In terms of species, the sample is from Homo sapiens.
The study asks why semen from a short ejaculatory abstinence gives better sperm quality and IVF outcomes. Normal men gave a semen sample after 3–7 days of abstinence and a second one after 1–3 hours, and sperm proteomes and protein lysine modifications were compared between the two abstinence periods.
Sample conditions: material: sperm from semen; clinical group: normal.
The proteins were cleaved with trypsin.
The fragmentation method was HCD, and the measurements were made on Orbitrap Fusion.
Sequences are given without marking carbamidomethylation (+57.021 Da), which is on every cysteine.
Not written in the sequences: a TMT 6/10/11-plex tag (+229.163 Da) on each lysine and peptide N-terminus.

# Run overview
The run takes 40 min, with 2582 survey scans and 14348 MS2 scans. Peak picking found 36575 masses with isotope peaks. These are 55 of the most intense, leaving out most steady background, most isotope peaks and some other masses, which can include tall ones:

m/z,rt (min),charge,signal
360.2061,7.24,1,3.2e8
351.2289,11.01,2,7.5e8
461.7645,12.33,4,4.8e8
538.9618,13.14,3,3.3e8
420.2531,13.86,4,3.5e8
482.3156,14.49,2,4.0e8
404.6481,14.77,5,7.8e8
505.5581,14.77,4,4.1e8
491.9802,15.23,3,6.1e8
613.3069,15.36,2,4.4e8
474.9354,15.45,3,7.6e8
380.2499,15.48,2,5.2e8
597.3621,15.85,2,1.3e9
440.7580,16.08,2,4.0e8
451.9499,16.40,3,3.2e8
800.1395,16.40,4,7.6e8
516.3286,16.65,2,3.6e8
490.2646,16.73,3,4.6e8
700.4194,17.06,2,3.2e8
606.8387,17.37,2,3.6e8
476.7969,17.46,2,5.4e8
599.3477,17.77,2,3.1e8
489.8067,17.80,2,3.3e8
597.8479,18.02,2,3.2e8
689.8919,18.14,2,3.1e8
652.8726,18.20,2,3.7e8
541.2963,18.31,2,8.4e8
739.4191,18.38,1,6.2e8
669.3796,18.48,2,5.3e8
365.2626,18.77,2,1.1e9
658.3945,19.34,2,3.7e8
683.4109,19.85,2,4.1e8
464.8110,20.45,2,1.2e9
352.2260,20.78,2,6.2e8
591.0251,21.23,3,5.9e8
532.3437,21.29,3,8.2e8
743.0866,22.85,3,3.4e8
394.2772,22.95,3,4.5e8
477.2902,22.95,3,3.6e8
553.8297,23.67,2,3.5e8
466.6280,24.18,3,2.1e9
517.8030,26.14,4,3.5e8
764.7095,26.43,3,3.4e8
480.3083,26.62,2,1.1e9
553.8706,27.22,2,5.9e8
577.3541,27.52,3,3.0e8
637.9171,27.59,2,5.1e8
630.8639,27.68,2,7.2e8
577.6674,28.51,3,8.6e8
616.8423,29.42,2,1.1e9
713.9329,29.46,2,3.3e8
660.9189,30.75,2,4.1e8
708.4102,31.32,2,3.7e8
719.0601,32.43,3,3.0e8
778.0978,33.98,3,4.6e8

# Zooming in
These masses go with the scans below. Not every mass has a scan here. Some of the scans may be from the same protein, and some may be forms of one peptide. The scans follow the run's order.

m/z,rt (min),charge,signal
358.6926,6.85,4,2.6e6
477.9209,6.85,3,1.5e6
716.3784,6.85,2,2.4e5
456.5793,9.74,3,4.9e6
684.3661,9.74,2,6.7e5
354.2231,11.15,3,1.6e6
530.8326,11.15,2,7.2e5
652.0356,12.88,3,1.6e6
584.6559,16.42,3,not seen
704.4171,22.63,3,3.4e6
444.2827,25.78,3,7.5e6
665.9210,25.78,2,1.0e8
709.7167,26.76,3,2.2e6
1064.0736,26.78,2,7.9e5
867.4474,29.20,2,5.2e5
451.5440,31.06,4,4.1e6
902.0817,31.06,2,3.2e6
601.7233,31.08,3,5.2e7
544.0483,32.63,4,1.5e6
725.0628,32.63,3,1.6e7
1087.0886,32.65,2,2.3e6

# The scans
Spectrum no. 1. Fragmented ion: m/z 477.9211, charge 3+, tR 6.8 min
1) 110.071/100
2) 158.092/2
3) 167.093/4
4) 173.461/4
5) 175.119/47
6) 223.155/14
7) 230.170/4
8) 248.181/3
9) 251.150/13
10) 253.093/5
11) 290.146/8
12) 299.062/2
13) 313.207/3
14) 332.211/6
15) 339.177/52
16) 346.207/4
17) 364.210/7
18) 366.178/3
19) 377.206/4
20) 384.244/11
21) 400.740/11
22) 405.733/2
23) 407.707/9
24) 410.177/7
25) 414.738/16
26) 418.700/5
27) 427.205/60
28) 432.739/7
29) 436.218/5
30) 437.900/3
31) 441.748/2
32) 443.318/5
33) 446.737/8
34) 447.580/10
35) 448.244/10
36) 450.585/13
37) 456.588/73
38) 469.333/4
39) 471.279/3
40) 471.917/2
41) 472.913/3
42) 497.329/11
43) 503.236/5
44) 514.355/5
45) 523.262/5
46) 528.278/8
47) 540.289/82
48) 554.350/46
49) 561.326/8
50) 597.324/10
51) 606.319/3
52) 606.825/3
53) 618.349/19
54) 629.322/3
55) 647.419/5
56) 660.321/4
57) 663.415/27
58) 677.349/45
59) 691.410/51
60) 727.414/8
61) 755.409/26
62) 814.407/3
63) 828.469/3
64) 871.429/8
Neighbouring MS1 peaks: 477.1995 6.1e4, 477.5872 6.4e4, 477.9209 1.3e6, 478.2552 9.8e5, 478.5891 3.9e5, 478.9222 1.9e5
Marked peaks: 175.119 is y1 +R, 290.146 is y2 +D, 427.205 is y3 +H, 540.289 is y4 +I, 677.349 is y5 +H, 339.177 is y5++, 814.407 is y6 +H, 407.707 is y6++, 871.429 is y7 +G, 436.218 is y7++, 528.278 is y9++ +AI, 377.206 is b1 +M(ox), 448.244 is b2 +A, 561.326 is b3 +I, 618.349 is b4 +G, 755.409 is b5 +H, 446.737 is b6++ +H, 629.322 is b9++ +IHD, 158.092 is y1-NH3, 410.177 is y3-NH3, 523.262 is y4-NH3, 660.321 is y5-NH3, 384.244 is b2-CH4SO, 497.329 is b3-CH4SO, 554.350 is b4-CH4SO, 691.410 is b5-CH4SO, 828.469 is b6-CH4SO, 727.414 is a5, 456.588 is p-CH4SO+++, 471.917 is p-H2O+++, 223.155 is internal-HI-CO, 251.150 is internal-HI, 253.093 is internal-HD, 366.178 is internal-IHD, 503.236 is internal-HIHD, 110.071 is immonium H, 230.170 is cleaved tag
Peptide: M(ox)AIGHHIHDR (99%)
Protein: Myeloid leukemia factor 1 (MLF1, P58340)

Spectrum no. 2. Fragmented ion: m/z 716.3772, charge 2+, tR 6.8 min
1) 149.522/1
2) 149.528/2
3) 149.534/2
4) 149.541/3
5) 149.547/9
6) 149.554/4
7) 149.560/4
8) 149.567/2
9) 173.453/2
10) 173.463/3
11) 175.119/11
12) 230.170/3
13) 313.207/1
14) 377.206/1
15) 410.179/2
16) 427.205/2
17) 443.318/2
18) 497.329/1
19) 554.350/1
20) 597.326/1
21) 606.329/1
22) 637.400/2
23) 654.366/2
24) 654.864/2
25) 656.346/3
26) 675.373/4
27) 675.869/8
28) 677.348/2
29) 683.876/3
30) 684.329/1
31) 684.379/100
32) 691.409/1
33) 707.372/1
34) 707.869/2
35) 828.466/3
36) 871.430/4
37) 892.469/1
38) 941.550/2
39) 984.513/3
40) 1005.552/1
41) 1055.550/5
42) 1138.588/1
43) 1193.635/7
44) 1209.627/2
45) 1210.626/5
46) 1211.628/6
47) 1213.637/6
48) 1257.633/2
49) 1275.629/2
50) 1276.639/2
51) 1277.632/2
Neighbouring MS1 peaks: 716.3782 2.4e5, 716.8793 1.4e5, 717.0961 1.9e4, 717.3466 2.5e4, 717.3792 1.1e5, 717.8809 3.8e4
The same neutral mass as scan 1, in a different charge state and at about the same time. Shared peaks include scan 1's b1, y1, y3, y5 and y7.
Marked peaks: 175.119 is y1 +R, 427.205 is y3 +HD, 677.348 is y5 +HI, 871.430 is y7 +GH, 984.513 is y8 +I, 1055.550 is y9 +A, 377.206 is b1 +M(ox), 892.469 is b6, 1005.552 is b7 +I, 1257.633 is b9 +HD, 410.179 is y3-NH3, 497.329 is b3-CH4SO, 554.350 is b4-CH4SO, 691.409 is b5-CH4SO, 828.466 is b6-CH4SO, 941.550 is b7-CH4SO, 1193.635 is b9-CH4SO, 684.379 is p-CH4SO++, 707.372 is p-H2O++, 707.869 is p-NH3++, 230.170 is cleaved tag
Peptide: M(ox)AIGHHIHDR (99%)
Protein: Myeloid leukemia factor 1 (MLF1, P58340)

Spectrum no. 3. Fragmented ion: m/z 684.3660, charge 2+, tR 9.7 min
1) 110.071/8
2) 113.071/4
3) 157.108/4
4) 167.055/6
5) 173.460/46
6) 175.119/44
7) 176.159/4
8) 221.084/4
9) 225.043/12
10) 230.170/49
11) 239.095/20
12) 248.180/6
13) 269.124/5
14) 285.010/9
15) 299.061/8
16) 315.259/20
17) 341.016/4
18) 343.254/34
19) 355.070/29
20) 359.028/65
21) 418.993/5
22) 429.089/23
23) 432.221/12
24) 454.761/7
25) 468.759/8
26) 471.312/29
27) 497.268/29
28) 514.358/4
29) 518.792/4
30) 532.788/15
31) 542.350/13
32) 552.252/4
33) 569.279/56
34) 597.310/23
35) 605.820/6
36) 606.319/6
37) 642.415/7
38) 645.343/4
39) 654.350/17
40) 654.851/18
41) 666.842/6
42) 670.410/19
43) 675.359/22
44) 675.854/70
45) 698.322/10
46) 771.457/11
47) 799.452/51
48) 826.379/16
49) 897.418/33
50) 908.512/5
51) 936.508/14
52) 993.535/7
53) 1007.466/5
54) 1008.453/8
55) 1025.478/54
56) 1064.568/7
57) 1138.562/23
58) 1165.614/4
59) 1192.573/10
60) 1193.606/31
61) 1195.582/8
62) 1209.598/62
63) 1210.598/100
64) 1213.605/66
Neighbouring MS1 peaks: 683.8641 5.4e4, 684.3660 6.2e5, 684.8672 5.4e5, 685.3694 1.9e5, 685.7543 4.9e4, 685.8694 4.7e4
Marked peaks: 175.119 is y1 +R, 432.221 is y4 +GAE, 569.279 is y5 +H, 698.322 is y6 +E, 826.379 is y7 +Q, 897.418 is y8 +A, 1025.478 is y9 +Q, 343.254 is b1 +L, 471.312 is b2 +Q, 542.350 is b3 +A, 670.410 is b4 +Q, 799.452 is b5 +E, 936.508 is b6 +H, 468.759 is b6++, 993.535 is b7 +G, 497.268 is b7++, 1064.568 is b8 +A, 532.788 is b8++, 1193.606 is b9 +E, 597.310 is b9++, 157.108 is y1-H2O, 552.252 is y5-NH3, 1007.466 is y9-H2O, 1008.453 is y9-NH3, 315.259 is a1, 514.358 is a3, 642.415 is a4, 771.457 is a5, 908.512 is a6, 1165.614 is a9, 675.359 is p-H2O++, 675.854 is p-NH3++, 110.071 is immonium H, 230.170 is cleaved tag
Peptide: LQAQEHGAER (99%)
Protein: Rab GTPase-binding effector protein 2 (RABEP2, Q9H5N1)

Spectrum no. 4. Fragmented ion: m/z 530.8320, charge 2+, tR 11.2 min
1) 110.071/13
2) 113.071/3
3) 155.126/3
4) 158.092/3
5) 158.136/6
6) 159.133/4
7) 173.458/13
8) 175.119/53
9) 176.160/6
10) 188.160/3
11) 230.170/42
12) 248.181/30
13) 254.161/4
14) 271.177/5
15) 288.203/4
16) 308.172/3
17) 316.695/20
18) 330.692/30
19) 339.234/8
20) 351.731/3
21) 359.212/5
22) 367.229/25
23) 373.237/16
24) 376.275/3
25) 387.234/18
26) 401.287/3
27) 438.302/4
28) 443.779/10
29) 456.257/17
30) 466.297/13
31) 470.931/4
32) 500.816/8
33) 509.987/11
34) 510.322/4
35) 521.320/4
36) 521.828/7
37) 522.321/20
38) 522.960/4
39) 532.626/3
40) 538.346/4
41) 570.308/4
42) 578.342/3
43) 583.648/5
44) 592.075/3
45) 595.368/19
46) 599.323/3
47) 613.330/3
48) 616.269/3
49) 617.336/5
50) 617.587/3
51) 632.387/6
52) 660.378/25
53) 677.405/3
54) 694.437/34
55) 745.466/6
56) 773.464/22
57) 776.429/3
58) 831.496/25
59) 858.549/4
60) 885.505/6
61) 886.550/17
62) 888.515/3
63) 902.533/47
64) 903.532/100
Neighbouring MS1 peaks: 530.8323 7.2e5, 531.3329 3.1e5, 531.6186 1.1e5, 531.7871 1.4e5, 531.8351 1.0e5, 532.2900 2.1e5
Marked peaks: 175.119 is y1 +R, 288.203 is y2 +L, 401.287 is y3 +L, 538.346 is y4 +H, 595.368 is y5 +G, 694.437 is y6 +V, 367.229 is b1 +H, 466.297 is b2 +V, 660.378 is b4 +GH, 330.692 is b4++, 773.464 is b5 +L, 387.234 is b5++, 886.550 is b6 +L, 443.779 is b6++, 158.092 is y1-NH3, 271.177 is y2-NH3, 521.320 is y4-NH3, 578.342 is y5-NH3, 677.405 is y6-NH3, 339.234 is a1, 438.302 is a2, 632.387 is a4, 745.466 is a5, 858.549 is a6, 521.828 is p-H2O++, 522.321 is p-NH3++, 308.172 is internal-GHL, 110.071 is immonium H, 230.170 is cleaved tag
Peptide: HVGHLLR (99%)
Protein: Glutathione synthetase (GSS, P48637)

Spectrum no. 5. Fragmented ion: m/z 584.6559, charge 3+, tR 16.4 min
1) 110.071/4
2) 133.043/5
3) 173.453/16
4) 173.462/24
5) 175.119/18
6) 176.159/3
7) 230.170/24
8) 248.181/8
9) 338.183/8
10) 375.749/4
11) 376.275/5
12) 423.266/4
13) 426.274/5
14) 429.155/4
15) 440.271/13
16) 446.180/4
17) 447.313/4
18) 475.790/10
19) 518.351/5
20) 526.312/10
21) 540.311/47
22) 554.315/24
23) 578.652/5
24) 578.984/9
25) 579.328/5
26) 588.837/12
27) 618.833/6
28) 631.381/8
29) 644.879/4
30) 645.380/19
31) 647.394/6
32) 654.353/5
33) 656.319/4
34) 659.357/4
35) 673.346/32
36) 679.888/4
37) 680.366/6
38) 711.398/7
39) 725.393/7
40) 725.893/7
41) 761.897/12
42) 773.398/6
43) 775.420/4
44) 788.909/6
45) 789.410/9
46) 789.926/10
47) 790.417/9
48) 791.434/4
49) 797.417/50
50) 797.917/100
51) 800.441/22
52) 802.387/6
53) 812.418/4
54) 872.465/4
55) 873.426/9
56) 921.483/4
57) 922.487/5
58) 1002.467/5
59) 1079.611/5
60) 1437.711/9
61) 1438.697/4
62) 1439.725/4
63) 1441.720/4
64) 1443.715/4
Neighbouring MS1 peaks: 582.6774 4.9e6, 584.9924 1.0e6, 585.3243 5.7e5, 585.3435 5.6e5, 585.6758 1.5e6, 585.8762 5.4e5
Marked peaks: 175.119 is y1 +R, 673.346 is y5, 802.387 is y6 +E, 873.426 is y7 +A, 1002.467 is y8 +E, 680.366 is y9++ +K, 375.749 is b2++ +YK, 440.271 is b3++ +E, 475.790 is b4++ +A, 1079.611 is b5 +E, 540.311 is b5++, 588.837 is b6++ +P, 645.380 is b7++ +L, 725.393 is b8++ +C, 446.180 is y3-NH3, 656.319 is y5-NH3, 578.652 is p-H2O+++, 578.984 is p-NH3+++, 133.043 is immonium C(cam), 230.170 is cleaved tag, 725.893 is b8++ iso1
Peptide: YKEAEPLCQR (99%)
Protein: Kinesin light chain 4 (KLC4, Q9NSK0)

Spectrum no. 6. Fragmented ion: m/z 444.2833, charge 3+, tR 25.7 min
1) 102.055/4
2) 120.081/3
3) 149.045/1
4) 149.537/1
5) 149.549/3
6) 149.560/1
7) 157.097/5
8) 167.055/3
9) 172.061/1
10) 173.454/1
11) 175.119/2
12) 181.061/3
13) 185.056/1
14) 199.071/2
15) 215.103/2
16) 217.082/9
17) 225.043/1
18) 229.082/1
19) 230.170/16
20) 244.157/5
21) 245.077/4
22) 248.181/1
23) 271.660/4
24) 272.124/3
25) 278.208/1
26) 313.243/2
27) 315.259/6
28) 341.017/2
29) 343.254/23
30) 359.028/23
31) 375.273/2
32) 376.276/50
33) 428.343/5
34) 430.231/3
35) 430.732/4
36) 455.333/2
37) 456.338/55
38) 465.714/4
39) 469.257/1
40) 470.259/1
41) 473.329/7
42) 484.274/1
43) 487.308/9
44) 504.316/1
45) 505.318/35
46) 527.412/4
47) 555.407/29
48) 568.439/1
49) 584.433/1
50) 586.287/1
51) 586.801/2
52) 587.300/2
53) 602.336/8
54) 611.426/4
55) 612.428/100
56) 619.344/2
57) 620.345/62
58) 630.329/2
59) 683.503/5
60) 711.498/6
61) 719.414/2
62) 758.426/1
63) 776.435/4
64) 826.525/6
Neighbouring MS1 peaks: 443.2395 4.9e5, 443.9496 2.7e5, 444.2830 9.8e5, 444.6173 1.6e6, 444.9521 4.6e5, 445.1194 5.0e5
Marked peaks: 376.276 is y1 +K, 505.318 is y2 +E, 620.345 is y3 +D, 719.414 is y4 +V, 776.435 is y5 +G, 343.254 is b1 +L, 456.338 is b2 +L, 555.407 is b3 +V, 612.428 is b4 +G, 711.498 is b5 +V, 826.525 is b6 +D, 487.308 is y2-H2O, 244.157 is y2-H2O++, 602.336 is y3-H2O, 758.426 is y5-H2O, 315.259 is a1, 428.343 is a2, 527.412 is a3, 584.433 is a4, 683.503 is a5, 157.097 is internal-VG, 215.103 is internal-VD, 217.082 is internal-DE-CO, 245.077 is internal-DE, 272.124 is internal-GVD, 102.055 is immonium E, 230.170 is cleaved tag
Peptide: LLVGVDEK (99%)
Protein: ATP-citrate synthase (ACLY, P53396)

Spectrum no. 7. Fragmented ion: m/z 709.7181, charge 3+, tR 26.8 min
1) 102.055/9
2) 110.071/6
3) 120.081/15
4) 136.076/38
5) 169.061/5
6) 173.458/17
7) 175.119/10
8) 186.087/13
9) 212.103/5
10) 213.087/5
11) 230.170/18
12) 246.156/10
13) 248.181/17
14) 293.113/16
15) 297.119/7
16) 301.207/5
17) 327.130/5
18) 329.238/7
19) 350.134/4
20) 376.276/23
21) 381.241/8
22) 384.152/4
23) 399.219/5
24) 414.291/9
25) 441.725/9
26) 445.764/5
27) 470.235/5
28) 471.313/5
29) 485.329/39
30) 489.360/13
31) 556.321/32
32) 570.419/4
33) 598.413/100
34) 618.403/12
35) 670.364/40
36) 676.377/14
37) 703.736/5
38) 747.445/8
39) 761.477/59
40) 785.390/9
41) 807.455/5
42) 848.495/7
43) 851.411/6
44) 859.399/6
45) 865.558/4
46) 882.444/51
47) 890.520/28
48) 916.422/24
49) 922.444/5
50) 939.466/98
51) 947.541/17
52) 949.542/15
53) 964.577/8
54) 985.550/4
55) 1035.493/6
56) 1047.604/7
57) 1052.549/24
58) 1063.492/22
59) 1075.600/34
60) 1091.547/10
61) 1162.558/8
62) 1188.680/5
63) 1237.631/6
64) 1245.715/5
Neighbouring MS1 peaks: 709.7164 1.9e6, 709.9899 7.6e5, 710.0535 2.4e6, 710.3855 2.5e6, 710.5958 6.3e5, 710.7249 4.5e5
Marked peaks: 175.119 is y1 +R, 246.156 is y2 +A, 556.321 is y5 +PNV, 670.364 is y6 +N, 785.390 is y7 +D, 882.444 is y8 +P, 441.725 is y8++, 939.466 is y9 +G, 470.235 is y9++, 1052.549 is y10 +L, 1237.631 is y12 +GQ, 301.207 is b1 +A, 414.291 is b2 +L, 485.329 is b3 +A, 598.413 is b4 +I, 761.477 is b5 +Y, 890.520 is b6 +E, 947.541 is b7 +G, 1075.600 is b8 +Q, 1188.680 is b9 +L, 1245.715 is b10 +G, 922.444 is y9-NH3, 570.419 is a4, 1047.604 is a8, 186.087 is internal-GQ, 212.103 is internal-NP, 213.087 is internal-PD, 293.113 is internal-YE, 327.130 is internal-PDN, 350.134 is internal-YEG, 384.152 is internal-GPDN, 102.055 is immonium E, 136.076 is immonium Y, 230.170 is cleaved tag
Peptide: ALAIYEGQLGPDNPNVAR (99%)
Protein: Kinesin light chain 4 (KLC4, Q9NSK0)

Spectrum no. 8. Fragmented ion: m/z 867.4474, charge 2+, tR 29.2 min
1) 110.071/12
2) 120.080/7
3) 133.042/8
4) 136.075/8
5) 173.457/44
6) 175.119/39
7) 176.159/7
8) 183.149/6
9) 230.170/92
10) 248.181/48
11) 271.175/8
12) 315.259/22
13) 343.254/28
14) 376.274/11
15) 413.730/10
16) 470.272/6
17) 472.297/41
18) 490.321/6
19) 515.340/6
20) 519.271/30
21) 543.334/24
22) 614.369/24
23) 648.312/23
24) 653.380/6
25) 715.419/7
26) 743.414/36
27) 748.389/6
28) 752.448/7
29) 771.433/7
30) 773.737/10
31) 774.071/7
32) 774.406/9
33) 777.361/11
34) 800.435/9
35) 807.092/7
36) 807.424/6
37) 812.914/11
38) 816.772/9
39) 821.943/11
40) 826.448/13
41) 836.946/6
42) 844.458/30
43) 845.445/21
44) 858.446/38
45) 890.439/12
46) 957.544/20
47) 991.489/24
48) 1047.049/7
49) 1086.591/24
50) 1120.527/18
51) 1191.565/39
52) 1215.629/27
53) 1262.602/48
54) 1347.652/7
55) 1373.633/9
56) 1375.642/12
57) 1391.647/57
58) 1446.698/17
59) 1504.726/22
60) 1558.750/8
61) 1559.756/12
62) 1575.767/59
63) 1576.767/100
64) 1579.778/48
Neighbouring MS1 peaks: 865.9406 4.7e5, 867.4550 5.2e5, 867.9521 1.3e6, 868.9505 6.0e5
Marked peaks: 175.119 is y1 +R, 519.271 is y4 +CAL, 648.312 is y5 +E, 777.361 is y6 +E, 890.439 is y7 +L, 991.489 is y8 +T, 1120.527 is y9 +E, 1191.565 is y10 +A, 1262.602 is y11 +A, 1391.647 is y12 +E, 343.254 is b1 +L, 472.297 is b2 +E, 543.334 is b3 +A, 614.369 is b4 +A, 743.414 is b5 +E, 844.458 is b6 +T, 957.544 is b7 +L, 1086.591 is b8 +E, 1215.629 is b9 +E, 1446.698 is b11 +CA, 271.175 is y2-NH3, 1373.633 is y12-H2O, 826.448 is b6-H2O, 315.259 is a1, 515.340 is a3, 715.419 is a5, 858.446 is p-H2O++, 133.042 is immonium C(cam), 230.170 is cleaved tag
Peptide: LEAAETLEECALR (99%)
Protein: Kinesin light chain 4 (KLC4, Q9NSK0)

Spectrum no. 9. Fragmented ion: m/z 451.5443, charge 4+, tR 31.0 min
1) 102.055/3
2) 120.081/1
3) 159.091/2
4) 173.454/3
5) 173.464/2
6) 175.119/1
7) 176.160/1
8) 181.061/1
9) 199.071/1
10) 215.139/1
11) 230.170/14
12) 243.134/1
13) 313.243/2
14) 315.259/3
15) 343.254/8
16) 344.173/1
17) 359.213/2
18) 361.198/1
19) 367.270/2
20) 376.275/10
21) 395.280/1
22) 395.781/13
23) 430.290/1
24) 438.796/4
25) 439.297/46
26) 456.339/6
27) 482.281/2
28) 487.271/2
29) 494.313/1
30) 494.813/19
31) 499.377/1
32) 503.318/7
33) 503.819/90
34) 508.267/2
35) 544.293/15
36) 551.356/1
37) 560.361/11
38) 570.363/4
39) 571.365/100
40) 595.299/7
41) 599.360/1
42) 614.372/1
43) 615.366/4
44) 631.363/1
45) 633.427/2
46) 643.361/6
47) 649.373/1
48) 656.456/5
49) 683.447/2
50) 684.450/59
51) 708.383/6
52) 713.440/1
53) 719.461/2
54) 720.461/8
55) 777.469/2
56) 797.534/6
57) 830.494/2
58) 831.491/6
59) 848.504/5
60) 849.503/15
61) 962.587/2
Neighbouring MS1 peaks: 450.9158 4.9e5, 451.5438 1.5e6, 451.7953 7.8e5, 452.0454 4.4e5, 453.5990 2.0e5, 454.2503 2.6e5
Marked peaks: 376.275 is y1 +K, 367.270 is y2++ +K, 395.781 is y3++ +G, 439.297 is y4++ +S, 503.819 is y5++ +E, 560.361 is y6++ +I, 343.254 is b1 +I, 456.339 is b2 +L, 571.365 is b3 +D, 684.450 is b4 +L, 797.534 is b5 +I, 430.290 is y4-H2O++, 494.813 is y5-H2O++, 551.356 is y6-H2O++, 315.259 is a1, 656.456 is a4, 215.139 is internal-IE-CO, 243.134 is internal-IE, 631.363 is internal-ESGK, 102.055 is immonium E, 230.170 is cleaved tag
Peptide: ILDLIESGKK (99%)
Protein: Aldehyde dehydrogenase 1A1 (ALDH1A1, P00352)
Probably co-isolated: EQGVLSFWR (3+, m/z 450.92): 175.119 is y1, 361.198 is y2, 487.271 is b2, 508.267 is y3, 544.293 is b3, 595.299 is y4, 643.361 is b4, 708.383 is y5

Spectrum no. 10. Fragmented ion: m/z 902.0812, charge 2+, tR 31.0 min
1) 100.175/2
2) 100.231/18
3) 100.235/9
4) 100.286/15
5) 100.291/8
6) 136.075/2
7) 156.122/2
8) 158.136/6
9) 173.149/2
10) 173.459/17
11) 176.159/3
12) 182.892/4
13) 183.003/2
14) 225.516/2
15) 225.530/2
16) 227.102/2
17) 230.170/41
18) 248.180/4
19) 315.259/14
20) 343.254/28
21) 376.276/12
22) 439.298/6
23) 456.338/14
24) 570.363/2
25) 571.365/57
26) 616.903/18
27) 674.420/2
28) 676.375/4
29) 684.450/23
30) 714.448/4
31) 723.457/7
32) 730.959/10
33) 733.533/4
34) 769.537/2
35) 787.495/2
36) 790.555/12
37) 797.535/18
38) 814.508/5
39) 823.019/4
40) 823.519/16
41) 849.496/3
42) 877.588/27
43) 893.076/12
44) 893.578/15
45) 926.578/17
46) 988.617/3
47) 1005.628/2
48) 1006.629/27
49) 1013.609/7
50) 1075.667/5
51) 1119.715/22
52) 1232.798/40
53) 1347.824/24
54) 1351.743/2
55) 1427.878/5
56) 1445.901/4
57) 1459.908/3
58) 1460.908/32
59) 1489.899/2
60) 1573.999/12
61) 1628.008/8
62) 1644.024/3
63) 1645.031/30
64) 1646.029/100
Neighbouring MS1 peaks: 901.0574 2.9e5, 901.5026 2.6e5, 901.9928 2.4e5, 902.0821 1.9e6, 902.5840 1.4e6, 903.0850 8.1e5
The same neutral mass as scan 9, at another charge and at about the same time. Recurring here: scan 9's b1, b2, b3, b4, b5 and y1.
Marked peaks: 376.276 is y1 +K, 733.533 is y2 +K, 790.555 is y3 +G, 877.588 is y4 +S, 1006.629 is y5 +E, 1119.715 is y6 +I, 1232.798 is y7 +L, 616.903 is y7++, 1347.824 is y8 +D, 674.420 is y8++, 1460.908 is y9 +L, 730.959 is y9++, 343.254 is b1 +I, 456.338 is b2 +L, 571.365 is b3 +D, 684.450 is b4 +L, 797.535 is b5 +I, 926.578 is b6 +E, 1013.609 is b7 +S, 1427.878 is b9 +GK, 714.448 is b9++, 988.617 is y5-H2O, 315.259 is a1, 769.537 is a5, 893.076 is p-H2O++, 230.170 is cleaved tag, 893.578 is p-H2O++ iso1
Peptide: ILDLIESGKK (99%)
Protein: Aldehyde dehydrogenase 1A1 (ALDH1A1, P00352)

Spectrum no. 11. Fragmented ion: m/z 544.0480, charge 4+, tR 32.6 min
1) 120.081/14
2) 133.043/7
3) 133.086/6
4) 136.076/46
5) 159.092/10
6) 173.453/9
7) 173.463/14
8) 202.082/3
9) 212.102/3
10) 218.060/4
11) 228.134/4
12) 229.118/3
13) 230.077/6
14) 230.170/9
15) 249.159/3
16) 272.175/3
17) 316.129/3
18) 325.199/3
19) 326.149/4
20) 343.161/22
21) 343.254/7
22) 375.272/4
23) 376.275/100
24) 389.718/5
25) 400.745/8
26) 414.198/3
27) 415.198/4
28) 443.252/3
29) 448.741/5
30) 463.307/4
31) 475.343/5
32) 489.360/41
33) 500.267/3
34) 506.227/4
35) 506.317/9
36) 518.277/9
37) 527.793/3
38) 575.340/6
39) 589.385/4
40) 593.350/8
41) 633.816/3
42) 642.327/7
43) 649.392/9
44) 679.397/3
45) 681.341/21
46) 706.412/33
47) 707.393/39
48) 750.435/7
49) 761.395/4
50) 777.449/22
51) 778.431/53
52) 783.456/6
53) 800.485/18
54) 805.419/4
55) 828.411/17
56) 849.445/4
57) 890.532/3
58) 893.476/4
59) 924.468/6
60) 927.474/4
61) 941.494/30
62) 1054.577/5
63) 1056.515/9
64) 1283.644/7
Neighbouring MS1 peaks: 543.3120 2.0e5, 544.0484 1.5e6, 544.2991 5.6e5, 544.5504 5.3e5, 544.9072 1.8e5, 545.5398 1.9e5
Marked peaks: 376.275 is y1 +K, 489.360 is y2 +I, 649.392 is y3 +C, 325.199 is y3++, 706.412 is y4 +G, 777.449 is y5 +A, 890.532 is y6 +L, 343.254 is b1 +L, 506.317 is b2 +Y, 593.350 is b3 +S, 707.393 is b4 +N, 778.431 is b5 +A, 941.494 is b6 +Y, 1054.577 is b7 +L, 1283.644 is b9 +ND, 575.340 is b3-H2O, 924.468 is b6-NH3, 679.397 is a4, 750.435 is a5, 202.082 is internal-SN, 218.060 is internal-GC, 228.134 is internal-LN, 229.118 is internal-DL, 230.077 is internal-ND, 343.161 is internal-LND, 414.198 is internal-NDLA, 506.227 is internal-YLND, 133.043 is immonium C(cam), 136.076 is immonium Y, 230.170 is cleaved tag
Peptide: LYSNAYLNDLAGCIK (99%)
Protein: Aldehyde dehydrogenase 1A1 (ALDH1A1, P00352)

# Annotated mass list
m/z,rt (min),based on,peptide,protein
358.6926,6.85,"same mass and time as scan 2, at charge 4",M(ox)AIGHHIHDR,MLF1
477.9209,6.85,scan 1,M(ox)AIGHHIHDR,MLF1
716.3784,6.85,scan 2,M(ox)AIGHHIHDR,MLF1
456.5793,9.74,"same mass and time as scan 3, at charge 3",LQAQEHGAER,RABEP2
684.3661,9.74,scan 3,LQAQEHGAER,RABEP2
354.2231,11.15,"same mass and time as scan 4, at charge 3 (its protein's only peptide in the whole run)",HVGHLLR,GSS (rests on one peptide)
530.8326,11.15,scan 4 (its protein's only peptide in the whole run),HVGHLLR,GSS (rests on one peptide)
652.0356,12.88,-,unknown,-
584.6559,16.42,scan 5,YKEAEPLCQR,KLC4
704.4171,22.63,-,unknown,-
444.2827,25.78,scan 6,LLVGVDEK,ACLY
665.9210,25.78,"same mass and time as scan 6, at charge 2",LLVGVDEK,ACLY
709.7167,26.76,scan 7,ALAIYEGQLGPDNPNVAR,KLC4
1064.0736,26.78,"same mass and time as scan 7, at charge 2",ALAIYEGQLGPDNPNVAR,KLC4
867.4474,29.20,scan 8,LEAAETLEECALR,KLC4
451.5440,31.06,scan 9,ILDLIESGKK,ALDH1A1
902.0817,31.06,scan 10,ILDLIESGKK,ALDH1A1
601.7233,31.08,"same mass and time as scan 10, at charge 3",ILDLIESGKK,ALDH1A1
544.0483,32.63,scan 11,LYSNAYLNDLAGCIK,ALDH1A1
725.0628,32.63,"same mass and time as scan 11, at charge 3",LYSNAYLNDLAGCIK,ALDH1A1
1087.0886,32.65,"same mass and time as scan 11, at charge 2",LYSNAYLNDLAGCIK,ALDH1A1

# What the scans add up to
- Scans 5, 7 and 8: 3 peptides of Kinesin light chain 4 (KLC4, Q9NSK0). These scans cover residues 311-320, 363-380 and 480-492 of its 619 residues.
- Scans 9, 10 and 11: 2 peptides of Aldehyde dehydrogenase 1A1 (ALDH1A1, P00352). These scans cover residues 114-128 and 354-363 of its 501 residues.